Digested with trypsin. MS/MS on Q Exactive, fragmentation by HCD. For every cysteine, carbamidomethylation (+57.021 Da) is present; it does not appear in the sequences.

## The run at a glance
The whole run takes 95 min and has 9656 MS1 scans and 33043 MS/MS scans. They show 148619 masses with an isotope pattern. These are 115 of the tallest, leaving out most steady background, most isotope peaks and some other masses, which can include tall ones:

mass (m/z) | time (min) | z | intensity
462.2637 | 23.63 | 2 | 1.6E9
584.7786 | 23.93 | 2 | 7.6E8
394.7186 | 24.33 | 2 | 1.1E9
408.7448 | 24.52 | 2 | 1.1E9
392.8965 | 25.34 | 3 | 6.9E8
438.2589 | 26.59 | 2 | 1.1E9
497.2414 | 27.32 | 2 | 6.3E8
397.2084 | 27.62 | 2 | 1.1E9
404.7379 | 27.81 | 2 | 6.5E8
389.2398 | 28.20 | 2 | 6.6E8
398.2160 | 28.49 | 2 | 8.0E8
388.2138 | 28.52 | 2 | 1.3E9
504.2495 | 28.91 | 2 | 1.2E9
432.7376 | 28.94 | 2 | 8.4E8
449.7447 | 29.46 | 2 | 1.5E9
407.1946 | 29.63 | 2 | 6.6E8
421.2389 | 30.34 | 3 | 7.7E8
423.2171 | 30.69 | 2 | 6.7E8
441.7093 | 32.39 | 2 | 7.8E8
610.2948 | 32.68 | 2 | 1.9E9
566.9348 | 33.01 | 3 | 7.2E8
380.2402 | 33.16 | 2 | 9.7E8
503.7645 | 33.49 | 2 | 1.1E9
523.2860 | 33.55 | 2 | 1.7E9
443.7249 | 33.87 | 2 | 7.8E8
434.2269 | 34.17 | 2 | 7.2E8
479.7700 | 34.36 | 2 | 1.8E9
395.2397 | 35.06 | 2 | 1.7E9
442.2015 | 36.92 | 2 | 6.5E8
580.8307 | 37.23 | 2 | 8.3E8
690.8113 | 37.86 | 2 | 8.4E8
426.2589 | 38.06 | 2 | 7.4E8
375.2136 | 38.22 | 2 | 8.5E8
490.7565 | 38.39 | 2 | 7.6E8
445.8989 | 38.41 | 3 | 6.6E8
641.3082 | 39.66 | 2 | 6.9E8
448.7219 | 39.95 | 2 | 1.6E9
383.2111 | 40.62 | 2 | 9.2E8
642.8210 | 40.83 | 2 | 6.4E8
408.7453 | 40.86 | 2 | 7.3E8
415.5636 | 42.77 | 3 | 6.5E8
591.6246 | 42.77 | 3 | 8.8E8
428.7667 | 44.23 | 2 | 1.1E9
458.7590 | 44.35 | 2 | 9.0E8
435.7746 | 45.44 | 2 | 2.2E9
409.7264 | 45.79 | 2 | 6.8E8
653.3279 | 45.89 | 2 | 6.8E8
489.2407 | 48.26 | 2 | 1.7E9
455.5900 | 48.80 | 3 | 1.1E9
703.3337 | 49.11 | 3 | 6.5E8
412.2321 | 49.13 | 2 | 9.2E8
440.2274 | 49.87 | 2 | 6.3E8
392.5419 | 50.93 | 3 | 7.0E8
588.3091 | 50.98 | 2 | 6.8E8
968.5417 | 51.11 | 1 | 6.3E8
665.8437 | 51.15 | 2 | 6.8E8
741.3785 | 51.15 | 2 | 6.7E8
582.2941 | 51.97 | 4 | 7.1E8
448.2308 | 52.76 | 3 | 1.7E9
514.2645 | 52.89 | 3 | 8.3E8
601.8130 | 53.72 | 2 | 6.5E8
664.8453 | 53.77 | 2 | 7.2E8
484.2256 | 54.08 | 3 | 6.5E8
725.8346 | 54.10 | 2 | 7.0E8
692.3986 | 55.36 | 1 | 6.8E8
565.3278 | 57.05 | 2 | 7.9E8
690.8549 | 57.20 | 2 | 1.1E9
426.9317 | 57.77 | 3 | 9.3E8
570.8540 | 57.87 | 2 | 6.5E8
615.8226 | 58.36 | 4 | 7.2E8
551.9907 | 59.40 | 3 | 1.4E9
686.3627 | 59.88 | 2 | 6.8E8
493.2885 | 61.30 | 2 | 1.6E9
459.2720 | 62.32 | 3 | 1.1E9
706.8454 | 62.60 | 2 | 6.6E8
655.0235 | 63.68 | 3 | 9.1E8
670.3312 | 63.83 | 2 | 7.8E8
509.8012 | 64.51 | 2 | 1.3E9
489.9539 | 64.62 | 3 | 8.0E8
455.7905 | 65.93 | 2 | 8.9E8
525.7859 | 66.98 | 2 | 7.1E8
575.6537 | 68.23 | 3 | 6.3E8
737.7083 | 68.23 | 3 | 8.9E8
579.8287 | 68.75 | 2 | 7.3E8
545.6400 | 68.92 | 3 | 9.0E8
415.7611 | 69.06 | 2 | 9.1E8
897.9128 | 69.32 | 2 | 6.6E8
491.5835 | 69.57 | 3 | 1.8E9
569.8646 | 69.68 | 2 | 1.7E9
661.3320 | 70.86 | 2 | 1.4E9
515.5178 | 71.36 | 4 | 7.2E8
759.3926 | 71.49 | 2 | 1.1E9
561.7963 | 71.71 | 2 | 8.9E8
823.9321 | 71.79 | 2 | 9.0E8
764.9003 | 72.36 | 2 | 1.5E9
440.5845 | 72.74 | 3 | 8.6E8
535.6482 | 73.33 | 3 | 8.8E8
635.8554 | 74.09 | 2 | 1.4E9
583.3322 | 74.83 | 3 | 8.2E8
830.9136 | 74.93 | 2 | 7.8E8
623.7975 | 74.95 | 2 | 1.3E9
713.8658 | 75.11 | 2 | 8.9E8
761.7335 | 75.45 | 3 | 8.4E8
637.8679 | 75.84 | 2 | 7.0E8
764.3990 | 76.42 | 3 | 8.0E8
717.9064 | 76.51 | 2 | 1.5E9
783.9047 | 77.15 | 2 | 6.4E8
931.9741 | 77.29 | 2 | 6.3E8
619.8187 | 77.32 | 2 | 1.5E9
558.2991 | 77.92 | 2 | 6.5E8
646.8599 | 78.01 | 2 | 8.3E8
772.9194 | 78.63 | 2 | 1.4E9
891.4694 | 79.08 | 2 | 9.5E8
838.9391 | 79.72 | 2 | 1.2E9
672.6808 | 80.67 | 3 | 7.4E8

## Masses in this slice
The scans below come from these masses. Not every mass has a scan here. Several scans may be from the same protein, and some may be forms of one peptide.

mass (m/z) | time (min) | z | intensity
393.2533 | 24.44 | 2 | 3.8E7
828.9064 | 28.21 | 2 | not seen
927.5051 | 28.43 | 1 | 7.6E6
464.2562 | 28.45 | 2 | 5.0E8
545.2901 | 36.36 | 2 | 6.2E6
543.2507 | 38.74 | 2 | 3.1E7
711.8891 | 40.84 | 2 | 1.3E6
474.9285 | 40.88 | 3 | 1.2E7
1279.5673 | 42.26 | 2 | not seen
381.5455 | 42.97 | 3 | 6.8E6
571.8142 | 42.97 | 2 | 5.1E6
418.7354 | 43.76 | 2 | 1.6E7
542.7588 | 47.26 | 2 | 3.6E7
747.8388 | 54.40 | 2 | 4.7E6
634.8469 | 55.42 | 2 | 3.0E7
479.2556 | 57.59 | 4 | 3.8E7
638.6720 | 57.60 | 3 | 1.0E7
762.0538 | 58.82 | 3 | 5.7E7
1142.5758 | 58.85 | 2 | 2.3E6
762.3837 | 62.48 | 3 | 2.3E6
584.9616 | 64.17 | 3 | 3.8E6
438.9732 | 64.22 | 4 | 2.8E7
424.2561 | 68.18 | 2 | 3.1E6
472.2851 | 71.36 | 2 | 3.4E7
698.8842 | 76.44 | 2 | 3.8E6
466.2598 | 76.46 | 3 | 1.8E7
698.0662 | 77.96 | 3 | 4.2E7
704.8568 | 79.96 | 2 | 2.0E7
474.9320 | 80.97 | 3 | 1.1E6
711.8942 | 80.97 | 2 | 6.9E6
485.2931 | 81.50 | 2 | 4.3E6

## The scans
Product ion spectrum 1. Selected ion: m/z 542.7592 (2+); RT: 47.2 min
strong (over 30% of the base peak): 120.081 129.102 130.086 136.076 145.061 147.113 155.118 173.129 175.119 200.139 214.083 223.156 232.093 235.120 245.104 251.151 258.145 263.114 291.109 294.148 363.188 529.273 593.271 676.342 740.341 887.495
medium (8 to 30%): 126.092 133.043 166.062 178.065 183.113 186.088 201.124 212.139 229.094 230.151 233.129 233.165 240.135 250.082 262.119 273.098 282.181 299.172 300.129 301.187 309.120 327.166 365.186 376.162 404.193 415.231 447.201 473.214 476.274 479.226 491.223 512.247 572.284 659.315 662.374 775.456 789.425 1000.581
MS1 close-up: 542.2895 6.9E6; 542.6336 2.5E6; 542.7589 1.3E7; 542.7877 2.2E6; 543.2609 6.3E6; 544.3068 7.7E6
Best hit: SGSLFNNAM(ox)K
Posterior probability: 0.99
Peaks accounted for:
120.08: immonium F
129.10: y1-H2O
130.09: y1-NH3
145.06: b2
147.11: y1
214.08: b3-H2O
230.15: y2-CH4SO
232.09: b3
240.14: internal-GSL-H2O
258.15: internal-GSL
294.15: y2
300.13: internal-NNA
301.19: y3-CH4SO
327.17: b4-H2O
365.19: y3
376.16: internal-FNN
415.23: y4-CH4SO
447.20: internal-FNNA
479.23: y4
529.27: y5-CH4SO
593.27: y5
676.34: y6-CH4SO
740.34: y6
789.43: y7-CH4SO

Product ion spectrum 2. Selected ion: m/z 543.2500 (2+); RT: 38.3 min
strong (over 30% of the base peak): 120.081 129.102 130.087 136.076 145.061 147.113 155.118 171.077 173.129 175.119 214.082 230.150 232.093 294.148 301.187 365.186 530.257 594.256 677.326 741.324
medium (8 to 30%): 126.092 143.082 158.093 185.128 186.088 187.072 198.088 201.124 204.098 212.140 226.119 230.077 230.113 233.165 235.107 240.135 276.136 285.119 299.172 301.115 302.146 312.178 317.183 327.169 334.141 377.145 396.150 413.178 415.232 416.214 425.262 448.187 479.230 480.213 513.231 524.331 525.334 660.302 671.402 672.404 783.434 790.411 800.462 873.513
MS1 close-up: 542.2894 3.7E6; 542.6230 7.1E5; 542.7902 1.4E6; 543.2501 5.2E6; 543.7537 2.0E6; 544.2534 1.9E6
Compared with scan 1, this peptide measures about 0.98 Da heavier. Shared peaks include scan 1's b2, b3, y1, y2 and y3. Shifted by that mass: that scan's y4 to 480.21, y5 to 594.26, y6 to 741.32.
Best hit: SGSLFNN(deam)AM(ox)K
Posterior probability: 0.50
Close rivals: SGSLFN(deam)NAM(ox)K, 0.45
Peaks accounted for under the best match:
120.08: immonium F
129.10: y1-H2O
130.09: y1-NH3
145.06: b2
147.11: y1
204.10: a3
214.08: b3-H2O
230.15: y2-CH4SO
232.09: b3
276.14: y2-H2O
294.15: y2
301.12: internal-NN(deam)A
301.19: y3-CH4SO
327.17: b4-H2O
365.19: y3
377.15: internal-FNN(deam)
416.21: y4-CH4SO
480.21: y4
530.26: y5-CH4SO
594.26: y5
677.33: y6-CH4SO
741.32: y6
790.41: y7-CH4SO

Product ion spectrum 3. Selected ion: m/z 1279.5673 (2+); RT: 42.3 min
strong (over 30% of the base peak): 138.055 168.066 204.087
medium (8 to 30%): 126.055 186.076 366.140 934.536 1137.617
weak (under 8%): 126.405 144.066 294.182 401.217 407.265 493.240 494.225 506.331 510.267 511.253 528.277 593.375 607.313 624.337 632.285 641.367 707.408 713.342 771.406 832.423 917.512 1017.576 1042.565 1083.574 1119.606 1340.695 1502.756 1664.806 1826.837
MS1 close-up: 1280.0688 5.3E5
Best hit: LN(HexNAc4Hex5)NSVIFK isolated at M+1
Posterior probability: 0.90
Peaks accounted for:
138.06: oxonium HexNAc fragment
144.07: oxonium HexNAc fragment
168.07: oxonium HexNAc-2H2O
186.08: oxonium HexNAc-H2O
204.09: oxonium HexNAc
294.18: y2
366.14: oxonium HexHexNAc
407.27: y3
506.33: y4
510.27: b5-H2O
511.25: b5-NH3
528.28: b5
593.38: y5
624.34: b6-NH3
641.37: b6
707.41: y6
771.41: b7-NH3
934.54: Y0
1137.62: Y1
1340.70: Y2
1502.76: Y3
1664.81: Y4
1826.84: Y5

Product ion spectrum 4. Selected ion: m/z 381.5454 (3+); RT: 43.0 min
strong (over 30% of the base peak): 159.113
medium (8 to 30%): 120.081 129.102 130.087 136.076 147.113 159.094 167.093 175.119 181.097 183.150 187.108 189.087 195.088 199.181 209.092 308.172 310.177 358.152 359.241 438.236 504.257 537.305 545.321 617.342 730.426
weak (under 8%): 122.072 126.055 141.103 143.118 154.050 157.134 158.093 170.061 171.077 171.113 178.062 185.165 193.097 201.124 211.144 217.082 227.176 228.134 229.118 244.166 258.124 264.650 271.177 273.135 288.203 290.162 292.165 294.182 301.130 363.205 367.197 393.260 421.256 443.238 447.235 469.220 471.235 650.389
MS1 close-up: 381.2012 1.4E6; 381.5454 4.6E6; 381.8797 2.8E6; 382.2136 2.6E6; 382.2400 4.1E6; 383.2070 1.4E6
Best hit: SVEPILGHYK
Posterior probability: 0.99
Peaks accounted for:
129.10: y1-H2O
130.09: y1-NH3
136.08: immonium Y
147.11: y1
159.11: a2
187.11: b2
292.17: y2-H2O
308.17: internal-LGH
310.18: y2
358.15: internal-GHY
421.26: internal-ILGH
447.24: y3
471.24: internal-LGHY
504.26: y4
617.34: y5
730.43: y6

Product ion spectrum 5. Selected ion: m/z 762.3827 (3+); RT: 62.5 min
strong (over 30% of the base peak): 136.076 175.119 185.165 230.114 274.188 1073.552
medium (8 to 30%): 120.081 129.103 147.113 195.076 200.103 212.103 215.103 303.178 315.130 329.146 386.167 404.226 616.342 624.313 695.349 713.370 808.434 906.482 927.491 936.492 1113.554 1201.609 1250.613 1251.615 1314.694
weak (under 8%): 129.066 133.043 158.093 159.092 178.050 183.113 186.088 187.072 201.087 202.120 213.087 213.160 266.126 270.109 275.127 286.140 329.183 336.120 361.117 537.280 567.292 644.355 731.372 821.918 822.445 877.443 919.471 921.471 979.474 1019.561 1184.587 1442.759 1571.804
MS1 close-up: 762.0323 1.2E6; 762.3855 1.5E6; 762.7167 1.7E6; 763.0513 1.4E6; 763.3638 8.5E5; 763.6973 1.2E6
Best hit: TQVN(deam)AQAEQLQHQLAGYTQR
Posterior probability: 0.80
Close rivals: TQVNAQAEQLQHQLAGYTQR isolated at M+1, 0.15
Peaks accounted for under the best match:
129.07: internal-AG
136.08: immonium Y
158.09: y1-NH3
175.12: y1
187.07: internal-N(deam)A
200.10: internal-AQ
201.09: internal-AE
202.12: a2
212.10: b2-H2O
213.09: b2-NH3
215.10: internal-VN(deam)
230.11: b2
266.13: internal-QH
286.14: internal-VN(deam)A
303.18: y2
315.13: internal-N(deam)AQ
329.15: internal-QAE
329.18: b3
386.17: internal-N(deam)AQA
404.23: y3
537.28: y9²⁺
567.29: y4
624.31: y5
695.35: y6
713.37: y12-NH3²⁺
808.43: y7
821.92: y14²⁺
877.44: y15-NH3²⁺
919.47: y8-NH3
921.47: y16²⁺
936.49: y8
1073.55: y9
1184.59: y10-NH3
1201.61: y10
1314.69: y11
1442.76: y12
1571.80: y13

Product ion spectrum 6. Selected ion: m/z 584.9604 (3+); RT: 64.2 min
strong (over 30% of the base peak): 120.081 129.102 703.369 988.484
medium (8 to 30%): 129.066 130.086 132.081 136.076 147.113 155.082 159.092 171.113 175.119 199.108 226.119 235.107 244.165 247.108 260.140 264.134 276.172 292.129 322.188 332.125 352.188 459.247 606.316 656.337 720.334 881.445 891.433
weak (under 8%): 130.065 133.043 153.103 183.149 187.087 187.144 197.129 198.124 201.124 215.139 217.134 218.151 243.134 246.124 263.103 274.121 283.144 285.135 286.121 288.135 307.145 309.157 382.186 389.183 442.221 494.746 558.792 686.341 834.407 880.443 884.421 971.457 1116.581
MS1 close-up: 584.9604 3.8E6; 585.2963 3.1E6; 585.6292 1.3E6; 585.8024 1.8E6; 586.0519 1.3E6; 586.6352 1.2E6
Best hit: TPQYFKPGMPFHFR
Posterior probability: 0.99
Peaks accounted for:
120.08: immonium F
136.08: immonium Y
171.11: a2
175.12: y1
199.11: b2
286.12: internal-PGM
309.16: b3-H2O
322.19: y2
352.19: y5²⁺
382.19: internal-PFH
389.18: internal-PQY
442.22: y3-NH3
459.25: y3
494.75: y8²⁺
558.79: y9²⁺
606.32: y4
686.34: y5-NH3
703.37: y5
834.41: y6
891.43: y7
971.46: y8-NH3
988.48: y8
1116.58: y9

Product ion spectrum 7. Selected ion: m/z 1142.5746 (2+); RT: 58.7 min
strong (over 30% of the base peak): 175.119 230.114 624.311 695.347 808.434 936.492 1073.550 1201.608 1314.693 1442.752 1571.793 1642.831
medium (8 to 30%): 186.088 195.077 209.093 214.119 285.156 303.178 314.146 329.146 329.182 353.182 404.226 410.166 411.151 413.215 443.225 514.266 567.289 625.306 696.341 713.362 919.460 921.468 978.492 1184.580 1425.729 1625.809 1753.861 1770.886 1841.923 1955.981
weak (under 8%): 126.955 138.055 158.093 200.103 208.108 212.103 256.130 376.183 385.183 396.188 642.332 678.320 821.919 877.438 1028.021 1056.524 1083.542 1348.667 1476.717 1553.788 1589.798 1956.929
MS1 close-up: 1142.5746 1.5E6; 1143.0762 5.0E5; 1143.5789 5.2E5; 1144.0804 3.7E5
Best hit: TQVNAQAEQLQHQLAGYTQR
Posterior probability: 0.99
Peaks accounted for:
158.09: y1-NH3
175.12: y1
186.09: internal-NA
200.10: internal-AQ
212.10: b2-H2O
214.12: internal-VN
230.11: b2
285.16: internal-VNA
303.18: y2
314.15: internal-NAQ
329.15: internal-QAE
329.18: b3
385.18: internal-NAQA
404.23: y3
413.22: internal-QVNA
443.23: b4
514.27: b5
567.29: y4
624.31: y5
678.32: y6-NH3
695.35: y6
713.36: b7
808.43: y7
821.92: y14²⁺
877.44: y15-NH3²⁺
919.46: y8-NH3
921.47: y16²⁺
936.49: y8
978.49: y17²⁺
1028.02: y18²⁺
1056.52: y9-NH3
1073.55: y9
1083.54: b10
1184.58: y10-NH3
1201.61: y10
1314.69: y11
1348.67: b12
1425.73: y12-NH3
1442.75: y12
1476.72: b13
1553.79: y13-H2O
1571.79: y13
1589.80: b14
1625.81: y14-NH3
1642.83: y14
1753.86: y15-NH3
1770.89: y15
1841.92: y16
1955.98: y17

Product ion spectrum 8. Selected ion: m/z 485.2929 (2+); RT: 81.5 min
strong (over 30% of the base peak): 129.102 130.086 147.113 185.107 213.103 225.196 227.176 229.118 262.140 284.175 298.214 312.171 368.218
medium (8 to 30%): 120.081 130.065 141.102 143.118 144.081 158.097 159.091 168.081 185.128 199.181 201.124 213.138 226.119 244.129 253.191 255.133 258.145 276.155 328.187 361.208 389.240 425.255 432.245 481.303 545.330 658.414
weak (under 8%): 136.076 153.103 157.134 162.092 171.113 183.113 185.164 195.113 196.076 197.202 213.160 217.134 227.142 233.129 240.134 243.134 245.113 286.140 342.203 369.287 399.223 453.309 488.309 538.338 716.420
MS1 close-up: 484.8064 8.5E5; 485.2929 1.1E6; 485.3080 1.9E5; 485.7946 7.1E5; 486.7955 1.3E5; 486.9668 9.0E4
Best hit: (+26)-VWLLAVDK
Posterior probability: 0.90
Peaks accounted for:
129.10: y1-H2O
130.09: y1-NH3
147.11: y1
159.09: immonium W
244.13: y2-H2O
245.11: y2-NH3
262.14: y2
284.18: a2
286.14: internal-AVD
298.21: internal-LLA
312.17: b2
361.21: y3
399.22: internal-LAVD
425.26: b3
432.25: y4
538.34: b4
545.33: y5
658.41: y6

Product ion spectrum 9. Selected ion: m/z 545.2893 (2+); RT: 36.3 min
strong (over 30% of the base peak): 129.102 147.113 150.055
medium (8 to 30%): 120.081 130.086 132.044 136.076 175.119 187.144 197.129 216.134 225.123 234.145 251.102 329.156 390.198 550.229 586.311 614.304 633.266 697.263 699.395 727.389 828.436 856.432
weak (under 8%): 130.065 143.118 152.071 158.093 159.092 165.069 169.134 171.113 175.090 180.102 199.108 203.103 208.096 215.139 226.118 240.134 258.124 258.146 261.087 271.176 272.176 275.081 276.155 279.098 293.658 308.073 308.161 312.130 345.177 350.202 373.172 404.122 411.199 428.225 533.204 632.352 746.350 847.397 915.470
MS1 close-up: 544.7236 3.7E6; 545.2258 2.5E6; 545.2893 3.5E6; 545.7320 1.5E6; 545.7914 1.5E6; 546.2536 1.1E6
Best hit: GDRVWLESK
Posterior probability: 0.99
Peaks accounted for:
129.10: y1-H2O
130.09: y1-NH3
147.11: y1
159.09: immonium W
216.13: y2-H2O
234.15: y2
312.13: b3-NH3
329.16: b3
345.18: y3-H2O
411.20: b4-NH3
428.23: b4
586.31: a5
614.30: b5
699.40: a6
727.39: b6
828.44: a7
856.43: b7

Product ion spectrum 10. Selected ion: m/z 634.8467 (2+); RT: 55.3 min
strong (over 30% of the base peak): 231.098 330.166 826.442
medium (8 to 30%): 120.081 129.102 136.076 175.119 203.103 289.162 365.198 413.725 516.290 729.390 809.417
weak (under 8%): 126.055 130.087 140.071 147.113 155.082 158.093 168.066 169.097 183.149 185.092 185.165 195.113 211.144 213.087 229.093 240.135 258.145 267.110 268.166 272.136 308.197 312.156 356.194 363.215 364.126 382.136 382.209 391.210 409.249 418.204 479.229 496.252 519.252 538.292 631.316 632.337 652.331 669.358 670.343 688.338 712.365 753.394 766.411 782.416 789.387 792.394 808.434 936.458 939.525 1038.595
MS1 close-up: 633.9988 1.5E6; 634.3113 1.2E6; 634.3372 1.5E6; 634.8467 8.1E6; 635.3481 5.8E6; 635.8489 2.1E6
Best hit: TEVIPPLTENR
Posterior probability: 0.99
Peaks accounted for:
158.09: y1-NH3
175.12: y1
183.15: internal-IP-CO
195.11: internal-PP
203.10: a2
211.14: internal-IP
213.09: b2-H2O
231.10: b2
272.14: y2-NH3
289.16: y2
308.20: internal-IPP
312.16: b3-H2O
330.17: b3
356.19: y6-H2O²⁺
365.20: y6²⁺
413.73: y7²⁺
418.20: y3
519.25: y4
632.34: y5
652.33: internal-PPLTEN
712.37: y6-NH3
729.39: y6
808.43: y7-H2O
809.42: y7-NH3
826.44: y7
939.53: y8
1038.60: y9

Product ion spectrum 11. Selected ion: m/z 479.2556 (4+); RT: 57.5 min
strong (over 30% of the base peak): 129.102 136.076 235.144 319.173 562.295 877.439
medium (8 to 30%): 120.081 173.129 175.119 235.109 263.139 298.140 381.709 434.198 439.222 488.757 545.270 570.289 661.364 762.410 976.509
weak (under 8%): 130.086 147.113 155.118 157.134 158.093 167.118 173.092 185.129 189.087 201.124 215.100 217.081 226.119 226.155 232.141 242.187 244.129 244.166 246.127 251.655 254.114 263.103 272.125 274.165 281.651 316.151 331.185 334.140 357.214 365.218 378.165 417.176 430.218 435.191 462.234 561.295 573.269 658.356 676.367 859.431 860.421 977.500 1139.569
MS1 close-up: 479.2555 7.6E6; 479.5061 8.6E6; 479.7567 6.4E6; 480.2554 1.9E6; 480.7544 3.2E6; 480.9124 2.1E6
Best hit: IKDFATVYVDTVKDSGR
Posterior probability: 0.99
Peaks accounted for:
120.08: immonium F
136.08: immonium Y
158.09: y1-NH3
173.09: internal-AT
173.13: internal-TV-CO
175.12: y1
189.09: internal-DT-CO
201.12: internal-TV
217.08: internal-DT
232.14: y2
235.11: internal-DF-CO
235.14: internal-VY-CO
242.19: b2
244.13: b4-NH3²⁺
263.10: internal-DF
263.14: internal-VY
281.65: y5²⁺
298.14: internal-VDT-H2O
316.15: internal-VDT
319.17: y3
331.19: y6²⁺
334.14: internal-DFA
357.21: b3
378.17: internal-YVD
381.71: y7²⁺
417.18: y4-NH3
430.22: y8-H2O²⁺
434.20: y4
435.19: internal-DFAT
439.22: y8²⁺
462.23: internal-KDFA
488.76: y9²⁺
545.27: y5-NH3
562.30: y5
570.29: y10²⁺
658.36: b6-H2O
661.36: y6
676.37: b6
762.41: y7
859.43: y8-H2O
877.44: y8
976.51: y9
1139.57: y10

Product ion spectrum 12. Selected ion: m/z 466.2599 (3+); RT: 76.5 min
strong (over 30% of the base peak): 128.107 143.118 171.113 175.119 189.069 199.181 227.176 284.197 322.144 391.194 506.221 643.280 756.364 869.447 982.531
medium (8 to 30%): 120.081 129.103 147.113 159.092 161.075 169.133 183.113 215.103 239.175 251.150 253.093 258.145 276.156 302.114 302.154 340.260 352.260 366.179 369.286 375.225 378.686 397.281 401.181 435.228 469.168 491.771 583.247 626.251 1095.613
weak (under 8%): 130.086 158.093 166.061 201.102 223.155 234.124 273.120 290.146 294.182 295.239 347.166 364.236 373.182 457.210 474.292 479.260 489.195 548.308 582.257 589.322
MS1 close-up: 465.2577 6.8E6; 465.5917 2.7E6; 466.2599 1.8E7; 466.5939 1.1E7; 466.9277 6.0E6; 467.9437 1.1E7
Best hit: MGLLLLLHDTDR
Posterior probability: 0.99
Peaks accounted for:
143.12: internal-GL-CO
158.09: y1-NH3
161.08: a2
171.11: internal-GL
175.12: y1
189.07: b2
199.18: internal-LL-CO
223.16: internal-LH-CO
227.18: internal-LL
251.15: internal-LH
253.09: internal-HD
273.12: y2-NH3
284.20: internal-GLL
290.15: y2
302.15: b3
322.14: y5²⁺
340.26: internal-LLL
364.24: internal-LLH
366.18: internal-LHD
373.18: y3-H2O
378.69: y6²⁺
391.19: y3
397.28: internal-GLLL
435.23: y7²⁺
469.17: internal-HDTD
479.26: internal-LLHD
489.20: y4-NH3
491.77: y8²⁺
506.22: y4
548.31: y9²⁺
626.25: y5-NH3
643.28: y5
756.36: y6
869.45: y7
982.53: y8
1095.61: y9

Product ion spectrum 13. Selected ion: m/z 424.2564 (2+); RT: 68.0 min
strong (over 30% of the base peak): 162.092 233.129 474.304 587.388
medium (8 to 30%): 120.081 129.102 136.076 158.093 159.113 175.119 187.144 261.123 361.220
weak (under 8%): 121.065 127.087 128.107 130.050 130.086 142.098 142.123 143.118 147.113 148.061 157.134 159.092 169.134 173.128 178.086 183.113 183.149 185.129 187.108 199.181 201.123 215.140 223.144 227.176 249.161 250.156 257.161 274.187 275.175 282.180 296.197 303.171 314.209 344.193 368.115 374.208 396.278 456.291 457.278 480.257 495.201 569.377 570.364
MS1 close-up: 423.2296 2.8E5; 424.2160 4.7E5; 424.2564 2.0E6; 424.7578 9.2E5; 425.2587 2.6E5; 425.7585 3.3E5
Best hit: LM(ox)LLVSR
Posterior probability: 0.50
Close rivals: LM(ox)LLSVR, 0.05
Peaks accounted for under the best match:
158.09: y1-NH3
159.11: internal-VS-CO
175.12: y1
187.11: internal-VS
199.18: internal-LL-CO
227.18: internal-LL
344.19: y3-NH3
361.22: y3
374.21: b3
456.29: y4-H2O
457.28: y4-NH3
474.30: y4
569.38: y5-H2O
570.36: y5-NH3
587.39: y5

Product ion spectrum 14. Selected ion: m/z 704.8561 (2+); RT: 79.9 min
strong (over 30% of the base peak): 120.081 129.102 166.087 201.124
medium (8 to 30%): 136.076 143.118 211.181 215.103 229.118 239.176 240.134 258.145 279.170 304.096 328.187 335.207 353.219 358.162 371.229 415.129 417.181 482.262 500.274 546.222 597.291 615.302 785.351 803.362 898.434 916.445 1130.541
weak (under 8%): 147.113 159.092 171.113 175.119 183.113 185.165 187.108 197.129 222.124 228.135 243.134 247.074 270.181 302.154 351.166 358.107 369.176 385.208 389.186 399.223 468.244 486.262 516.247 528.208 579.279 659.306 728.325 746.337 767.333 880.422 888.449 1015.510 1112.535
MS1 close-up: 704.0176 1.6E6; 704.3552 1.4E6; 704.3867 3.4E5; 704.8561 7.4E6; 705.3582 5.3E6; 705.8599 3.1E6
Best hit: EKLEDMGLVDLF
Posterior probability: 0.99
Peaks accounted for:
120.08: immonium F
143.12: internal-GL-CO
166.09: y1
171.11: internal-GL
187.11: internal-VD-CO
201.12: internal-DL-CO
215.10: internal-VD
229.12: internal-DL
240.13: b2-H2O
243.13: internal-LE
247.07: internal-DM
258.15: b2
270.18: internal-GLV
279.17: y2
302.15: internal-MGL
304.10: internal-DMG
328.19: internal-LVD
353.22: b3-H2O
358.16: internal-LED
371.23: b3
385.21: internal-GLVD
417.18: internal-DMGL
482.26: b4-H2O
500.27: b4
597.29: b5-H2O
615.30: b5
728.33: b6-H2O
746.34: b6
785.35: b7-H2O
803.36: b7
888.45: a8
898.43: b8-H2O
916.45: b8
1015.51: b9
1112.54: b10-H2O
1130.54: b10

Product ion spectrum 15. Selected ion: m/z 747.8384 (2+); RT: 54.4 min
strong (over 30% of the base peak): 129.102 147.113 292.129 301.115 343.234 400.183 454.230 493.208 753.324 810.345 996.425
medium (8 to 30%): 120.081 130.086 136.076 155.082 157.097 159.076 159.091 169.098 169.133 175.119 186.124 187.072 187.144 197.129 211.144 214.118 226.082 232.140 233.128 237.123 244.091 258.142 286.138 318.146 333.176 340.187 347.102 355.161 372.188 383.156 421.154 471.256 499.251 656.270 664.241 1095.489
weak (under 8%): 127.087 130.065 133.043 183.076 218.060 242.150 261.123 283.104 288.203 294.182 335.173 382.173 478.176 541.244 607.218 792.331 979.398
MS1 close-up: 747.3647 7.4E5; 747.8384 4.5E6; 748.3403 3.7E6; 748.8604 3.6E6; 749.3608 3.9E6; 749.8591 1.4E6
Best hit: VGENVWGPYCGEK
Posterior probability: 0.99
Peaks accounted for:
127.09: internal-GP-CO
129.10: a2
130.09: y1-NH3
133.04: immonium C(cam)
136.08: immonium Y
147.11: y1
155.08: internal-GP
157.10: b2
159.08: internal-GE-CO
159.09: immonium W
186.12: internal-NV-CO
187.07: internal-GE
214.12: internal-NV
218.06: internal-CG
226.08: internal-EN-H2O
233.13: internal-PY-CO
244.09: internal-EN
258.14: a3
261.12: internal-PY
283.10: internal-GEN-H2O
286.14: b3
301.12: internal-GEN
318.15: internal-GPY
333.18: y3
347.10: internal-CGE
372.19: a4
382.17: b4-H2O
383.16: b4-NH3
400.18: b4
421.15: internal-PYC
471.26: a5
478.18: internal-GPYC
493.21: y4
499.25: b5
607.22: internal-PYCGE
656.27: y5
753.32: y6
792.33: y7-H2O
810.35: y7
979.40: y8-NH3
996.43: y8
1095.49: y9

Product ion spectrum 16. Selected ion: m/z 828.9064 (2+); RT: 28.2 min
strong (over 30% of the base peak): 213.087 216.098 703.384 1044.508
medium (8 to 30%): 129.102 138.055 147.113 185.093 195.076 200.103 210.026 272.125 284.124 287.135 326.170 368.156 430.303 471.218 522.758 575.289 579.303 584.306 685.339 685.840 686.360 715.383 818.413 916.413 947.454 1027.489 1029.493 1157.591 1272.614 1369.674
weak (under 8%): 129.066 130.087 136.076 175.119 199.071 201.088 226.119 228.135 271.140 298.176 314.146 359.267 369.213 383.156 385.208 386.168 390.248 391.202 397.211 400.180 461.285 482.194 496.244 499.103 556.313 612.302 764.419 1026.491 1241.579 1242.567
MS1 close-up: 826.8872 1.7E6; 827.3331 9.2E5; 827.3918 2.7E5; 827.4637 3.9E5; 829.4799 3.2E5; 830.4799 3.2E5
Best hit: TNAPDLPEDNQASRK isolated at M+1
Posterior probability: 0.99
Peaks accounted for:
129.10: y1-H2O
130.09: y1-NH3
147.11: y1
185.09: internal-PD-CO
199.07: b2-NH3
200.10: internal-QA
213.09: internal-PD
216.10: b2
284.12: internal-APD
287.14: b3
314.15: internal-NQA
326.17: internal-PDL
390.25: y3
397.21: internal-APDL
461.29: y4
482.19: b5-NH3
522.76: y9²⁺
579.30: y10²⁺
584.31: a6
612.30: b6
685.34: y12²⁺
685.84: y12²⁺ iso1
686.36: y6-NH3
703.38: y6
818.41: y7
947.45: y8
1026.49: y9-H2O
1027.49: y9-NH3
1044.51: y9
1157.59: y10
1272.61: y11
1369.67: y12

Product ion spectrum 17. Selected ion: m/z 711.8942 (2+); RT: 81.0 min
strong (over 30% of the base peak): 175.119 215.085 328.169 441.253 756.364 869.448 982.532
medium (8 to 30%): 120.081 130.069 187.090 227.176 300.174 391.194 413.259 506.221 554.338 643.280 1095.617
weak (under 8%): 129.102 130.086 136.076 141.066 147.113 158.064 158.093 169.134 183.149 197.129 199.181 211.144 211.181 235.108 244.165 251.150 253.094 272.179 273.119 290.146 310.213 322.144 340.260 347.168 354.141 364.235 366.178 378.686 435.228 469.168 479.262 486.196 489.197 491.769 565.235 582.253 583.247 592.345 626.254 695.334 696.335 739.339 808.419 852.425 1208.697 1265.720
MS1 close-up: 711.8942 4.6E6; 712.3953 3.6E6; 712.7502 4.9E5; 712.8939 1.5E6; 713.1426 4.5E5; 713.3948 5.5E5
Compared with scan 12, the neutral mass is about 26.02 Da heavier. The peaks in common include scan 12's y5, y6, y6²⁺, y7, y7²⁺, y8, y8²⁺ and y9. Moved by the same mass: that scan's b2 to 215.09, b3 to 328.17.
Best hit: (+26)-MGLLLLLHDTDR
Posterior probability: 0.90
Peaks accounted for:
130.07: a1
158.06: b1
158.09: y1-NH3
175.12: y1
187.09: a2
199.18: internal-LL-CO
215.09: b2
227.18: internal-LL
251.15: internal-LH
253.09: internal-HD
273.12: y2-NH3
290.15: y2
300.17: a3
328.17: b3
340.26: internal-LLL
354.14: internal-HDT
364.24: internal-LLH
366.18: internal-LHD
378.69: y6²⁺
391.19: y3
413.26: a4
435.23: y7²⁺
441.25: b4
469.17: internal-HDTD
479.26: internal-LLHD
489.20: y4-NH3
491.77: y8²⁺
506.22: y4
554.34: b5
626.25: y5-NH3
643.28: y5
739.34: y6-NH3
756.36: y6
852.43: y7-NH3
869.45: y7
982.53: y8
1095.62: y9
1208.70: y10
1265.72: y11

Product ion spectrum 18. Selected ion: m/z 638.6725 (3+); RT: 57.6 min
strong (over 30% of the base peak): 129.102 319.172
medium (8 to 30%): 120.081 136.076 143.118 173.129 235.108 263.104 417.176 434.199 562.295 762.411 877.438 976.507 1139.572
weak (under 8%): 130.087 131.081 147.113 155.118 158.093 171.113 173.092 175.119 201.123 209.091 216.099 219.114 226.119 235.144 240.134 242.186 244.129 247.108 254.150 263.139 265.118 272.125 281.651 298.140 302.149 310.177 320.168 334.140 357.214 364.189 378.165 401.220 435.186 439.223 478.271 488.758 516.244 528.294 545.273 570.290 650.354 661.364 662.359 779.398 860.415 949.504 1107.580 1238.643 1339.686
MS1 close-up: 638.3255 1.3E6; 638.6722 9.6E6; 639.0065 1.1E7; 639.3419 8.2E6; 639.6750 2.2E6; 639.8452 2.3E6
Same neutral mass as scan 11, at another charge and at about the same time. Recurring here: scan 11's y6, y7, y8, y8²⁺, y9, y9²⁺, y10 and y10²⁺.
Best hit: IKDFATVYVDTVKDSGR
Posterior probability: 0.98
Peaks accounted for:
120.08: immonium F
136.08: immonium Y
158.09: y1-NH3
173.09: internal-AT
173.13: internal-TV-CO
175.12: y1
201.12: internal-TV
209.09: y4-NH3²⁺
219.11: internal-FA
235.11: internal-DF-CO
235.14: internal-VY-CO
242.19: b2
244.13: b4-NH3²⁺
263.10: internal-DF
263.14: internal-VY
281.65: y5²⁺
302.15: y3-NH3
319.17: y3
334.14: internal-DFA
357.21: b3
364.19: internal-TVY
378.17: internal-YVD
417.18: y4-NH3
434.20: y4
435.19: internal-DFAT
439.22: y8²⁺
488.76: y9²⁺
545.27: y5-NH3
562.30: y5
570.29: y10²⁺
661.36: y6
762.41: y7
779.40: y14²⁺
860.42: y8-NH3
877.44: y8
976.51: y9
1139.57: y10
1238.64: y11
1339.69: y12

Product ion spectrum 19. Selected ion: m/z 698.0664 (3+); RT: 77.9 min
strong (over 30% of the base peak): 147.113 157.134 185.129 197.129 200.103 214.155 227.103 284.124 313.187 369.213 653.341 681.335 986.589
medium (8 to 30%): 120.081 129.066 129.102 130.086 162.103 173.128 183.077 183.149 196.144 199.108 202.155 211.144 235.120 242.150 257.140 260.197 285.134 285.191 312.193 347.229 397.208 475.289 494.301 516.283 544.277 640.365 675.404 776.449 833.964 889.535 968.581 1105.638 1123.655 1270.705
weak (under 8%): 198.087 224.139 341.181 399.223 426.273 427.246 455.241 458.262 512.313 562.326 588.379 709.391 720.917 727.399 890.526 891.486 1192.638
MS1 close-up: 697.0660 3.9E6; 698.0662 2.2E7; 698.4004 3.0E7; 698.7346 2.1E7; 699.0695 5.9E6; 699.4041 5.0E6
Best hit: LAQLPEGLFHPLTSLQSLK
Posterior probability: 0.99
Peaks accounted for:
120.08: immonium F
129.10: y1-H2O
130.09: y1-NH3
147.11: y1
157.13: a2
183.15: internal-LP-CO
185.13: b2
199.11: internal-PE-CO
200.10: internal-AQ
211.14: internal-LP
214.16: internal-QL-CO
227.10: internal-PE
235.12: internal-HP
242.15: internal-QL
257.14: internal-FH-CO
260.20: y2
284.12: internal-PEG
285.13: internal-FH
285.19: a3
312.19: internal-PLT
313.19: b3
347.23: y3
397.21: internal-LPEG
399.22: internal-PLTS
426.27: b4
455.24: internal-GLFH
458.26: y4-NH3
475.29: y4
544.28: internal-PEGLF
562.33: y10²⁺
588.38: y5
640.37: internal-PLTSLQ
675.40: y6
681.34: internal-PEGLFH
709.39: b7
720.92: y13²⁺
776.45: y7
833.96: y15²⁺
889.54: y8
968.58: y9-H2O
986.59: y9
1105.64: y10-H2O
1123.66: y10
1270.71: y11

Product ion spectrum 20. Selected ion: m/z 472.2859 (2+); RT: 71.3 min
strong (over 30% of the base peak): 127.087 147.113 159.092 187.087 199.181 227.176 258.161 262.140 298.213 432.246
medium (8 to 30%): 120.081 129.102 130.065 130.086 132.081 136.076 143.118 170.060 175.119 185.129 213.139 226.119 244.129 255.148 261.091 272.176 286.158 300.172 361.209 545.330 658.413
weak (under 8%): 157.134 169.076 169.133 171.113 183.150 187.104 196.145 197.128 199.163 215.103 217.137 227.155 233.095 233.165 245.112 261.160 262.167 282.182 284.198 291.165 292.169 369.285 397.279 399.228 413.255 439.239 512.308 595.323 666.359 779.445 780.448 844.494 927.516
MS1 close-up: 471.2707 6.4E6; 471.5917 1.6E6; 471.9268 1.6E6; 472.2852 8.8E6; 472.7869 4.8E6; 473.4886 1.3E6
Relative to scan 8, the neutral mass is about 26.01 Da lighter. The peaks in common include that scan's y1, y2, y3, y4, y5 and y6. Shifted by that mass: scan 8's b2 to 286.16.
Best hit: VWLLAVDK
Posterior probability: 0.99
Peaks accounted for:
129.10: y1-H2O
130.09: y1-NH3
147.11: y1
159.09: immonium W
244.13: y2-H2O
245.11: y2-NH3
258.16: a2
262.14: y2
284.20: internal-LAV
286.16: b2
298.21: internal-LLA
361.21: y3
397.28: internal-LLAV
413.26: internal-WLL
432.25: y4
545.33: y5
658.41: y6
779.45: b7-H2O
844.49: y7

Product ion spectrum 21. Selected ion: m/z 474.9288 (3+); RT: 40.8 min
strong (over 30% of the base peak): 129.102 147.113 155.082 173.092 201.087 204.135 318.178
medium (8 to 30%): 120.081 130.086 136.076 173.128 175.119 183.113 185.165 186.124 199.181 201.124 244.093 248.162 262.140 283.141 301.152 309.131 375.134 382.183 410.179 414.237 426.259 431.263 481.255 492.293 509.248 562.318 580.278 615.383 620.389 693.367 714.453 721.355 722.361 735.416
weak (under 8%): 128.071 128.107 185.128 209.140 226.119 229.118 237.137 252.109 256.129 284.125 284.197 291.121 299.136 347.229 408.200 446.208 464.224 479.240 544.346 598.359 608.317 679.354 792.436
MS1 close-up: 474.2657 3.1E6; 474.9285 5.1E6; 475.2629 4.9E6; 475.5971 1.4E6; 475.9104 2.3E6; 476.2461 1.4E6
Best hit: AEVTGNHVALLNGK
Posterior probability: 0.99
Peaks accounted for:
129.10: y1-H2O
130.09: y1-NH3
147.11: y1
173.09: a2
173.13: internal-VT-CO
183.11: internal-VT-H2O
185.13: internal-AL
186.12: y2-H2O
201.09: b2
201.12: internal-VT
204.14: y2
209.14: internal-HV-CO
229.12: internal-EV
237.14: internal-HV
252.11: internal-NH
284.20: internal-VAL
301.15: y3-NH3
309.13: internal-GNH
318.18: y3
408.20: internal-GNHV
410.18: internal-TGNH
414.24: y4-NH3
426.26: y8²⁺
431.26: y4
544.35: y5
562.32: y11²⁺
598.36: y6-NH3
615.38: y6
714.45: y7

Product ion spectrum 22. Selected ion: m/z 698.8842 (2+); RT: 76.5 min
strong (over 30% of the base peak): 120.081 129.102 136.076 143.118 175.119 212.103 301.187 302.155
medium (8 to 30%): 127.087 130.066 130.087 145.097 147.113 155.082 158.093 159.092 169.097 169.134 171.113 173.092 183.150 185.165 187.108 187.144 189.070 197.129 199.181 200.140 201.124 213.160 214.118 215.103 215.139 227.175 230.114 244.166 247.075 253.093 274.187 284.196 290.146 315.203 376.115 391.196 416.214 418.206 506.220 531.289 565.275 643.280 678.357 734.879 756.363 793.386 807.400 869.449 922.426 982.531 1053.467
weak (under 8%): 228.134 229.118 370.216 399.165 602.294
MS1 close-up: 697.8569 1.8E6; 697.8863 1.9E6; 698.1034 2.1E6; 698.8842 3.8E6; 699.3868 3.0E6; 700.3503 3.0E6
Same neutral mass as scan 12, at another charge and at about the same time. Shared peaks include scan 12's y1, y2, y3, y4, y5, y6, y7 and y8.
Best hit: MGLLLLLHDTDR
Posterior probability: 0.99
Peaks accounted for:
158.09: y1-NH3
175.12: y1
189.07: b2
284.20: internal-GLL
290.15: y2
302.16: b3
391.20: y3
506.22: y4
643.28: y5
756.36: y6
869.45: y7
982.53: y8

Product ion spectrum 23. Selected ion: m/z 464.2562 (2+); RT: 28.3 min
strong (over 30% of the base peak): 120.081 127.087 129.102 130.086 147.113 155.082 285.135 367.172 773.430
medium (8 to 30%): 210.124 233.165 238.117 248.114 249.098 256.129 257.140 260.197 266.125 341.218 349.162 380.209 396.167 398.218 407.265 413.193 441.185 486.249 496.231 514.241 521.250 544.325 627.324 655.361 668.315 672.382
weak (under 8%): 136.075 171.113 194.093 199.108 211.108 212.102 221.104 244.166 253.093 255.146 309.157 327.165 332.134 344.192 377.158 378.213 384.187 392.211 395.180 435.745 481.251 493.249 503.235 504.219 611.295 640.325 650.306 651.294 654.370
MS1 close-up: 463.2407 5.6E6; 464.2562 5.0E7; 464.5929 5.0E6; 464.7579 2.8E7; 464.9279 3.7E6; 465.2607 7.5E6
Best hit: GPTQHFIK
Posterior probability: 0.99
Peaks accounted for:
120.08: immonium F
127.09: a2
129.10: y1-H2O
130.09: y1-NH3
147.11: y1
155.08: b2
171.11: internal-PT-CO
199.11: internal-PT
238.12: b3-H2O
256.13: b3
257.14: internal-HF-CO
260.20: y2
266.13: internal-QH
285.14: internal-HF
309.16: internal-PTQ-H2O
327.17: internal-PTQ
349.16: internal-TQH-H2O
367.17: internal-TQH
378.21: y6-H2O²⁺
384.19: b4
398.22: internal-HFI
407.27: y3
413.19: internal-QHF
435.75: y7²⁺
493.25: a5
503.24: b5-H2O
504.22: b5-NH3
514.24: internal-TQHF
521.25: b5
544.33: y4
611.30: internal-PTQHF
640.33: a6
650.31: b6-H2O
651.29: b6-NH3
655.36: y5-NH3
668.32: b6
672.38: y5
773.43: y6

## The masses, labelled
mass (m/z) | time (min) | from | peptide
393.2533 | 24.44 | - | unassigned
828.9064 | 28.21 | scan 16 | TNAPDLPEDNQASRK isolated at M+1
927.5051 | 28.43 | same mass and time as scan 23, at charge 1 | GPTQHFIK
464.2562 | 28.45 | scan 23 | GPTQHFIK
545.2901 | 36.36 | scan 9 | GDRVWLESK
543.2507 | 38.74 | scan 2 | SGSLFNN(deam)AM(ox)K (site uncertain)
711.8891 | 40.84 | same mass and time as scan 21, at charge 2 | AEVTGNHVALLNGK
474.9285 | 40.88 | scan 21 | AEVTGNHVALLNGK
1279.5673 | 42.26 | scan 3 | LN(HexNAc4Hex5)NSVIFK isolated at M+1
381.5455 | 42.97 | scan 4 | SVEPILGHYK
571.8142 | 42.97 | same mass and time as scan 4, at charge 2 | SVEPILGHYK
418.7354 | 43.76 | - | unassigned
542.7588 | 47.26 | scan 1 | SGSLFNNAM(ox)K
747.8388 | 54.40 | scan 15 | VGENVWGPYCGEK
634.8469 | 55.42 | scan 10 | TEVIPPLTENR
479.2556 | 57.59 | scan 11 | IKDFATVYVDTVKDSGR
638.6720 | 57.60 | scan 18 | IKDFATVYVDTVKDSGR
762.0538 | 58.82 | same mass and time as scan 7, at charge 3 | TQVNAQAEQLQHQLAGYTQR
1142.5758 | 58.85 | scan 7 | TQVNAQAEQLQHQLAGYTQR
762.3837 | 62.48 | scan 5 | TQVN(deam)AQAEQLQHQLAGYTQR (uncertain)
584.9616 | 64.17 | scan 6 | TPQYFKPGMPFHFR
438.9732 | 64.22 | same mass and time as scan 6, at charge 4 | TPQYFKPGMPFHFR
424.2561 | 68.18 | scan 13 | LM(ox)LLVSR (uncertain)
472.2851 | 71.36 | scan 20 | VWLLAVDK
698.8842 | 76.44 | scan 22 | MGLLLLLHDTDR
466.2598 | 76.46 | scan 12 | MGLLLLLHDTDR
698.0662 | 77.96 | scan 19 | LAQLPEGLFHPLTSLQSLK
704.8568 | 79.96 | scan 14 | EKLEDMGLVDLF
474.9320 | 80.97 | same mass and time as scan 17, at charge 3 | (+26)-MGLLLLLHDTDR
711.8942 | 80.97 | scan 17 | (+26)-MGLLLLLHDTDR
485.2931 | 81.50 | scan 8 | (+26)-VWLLAVDK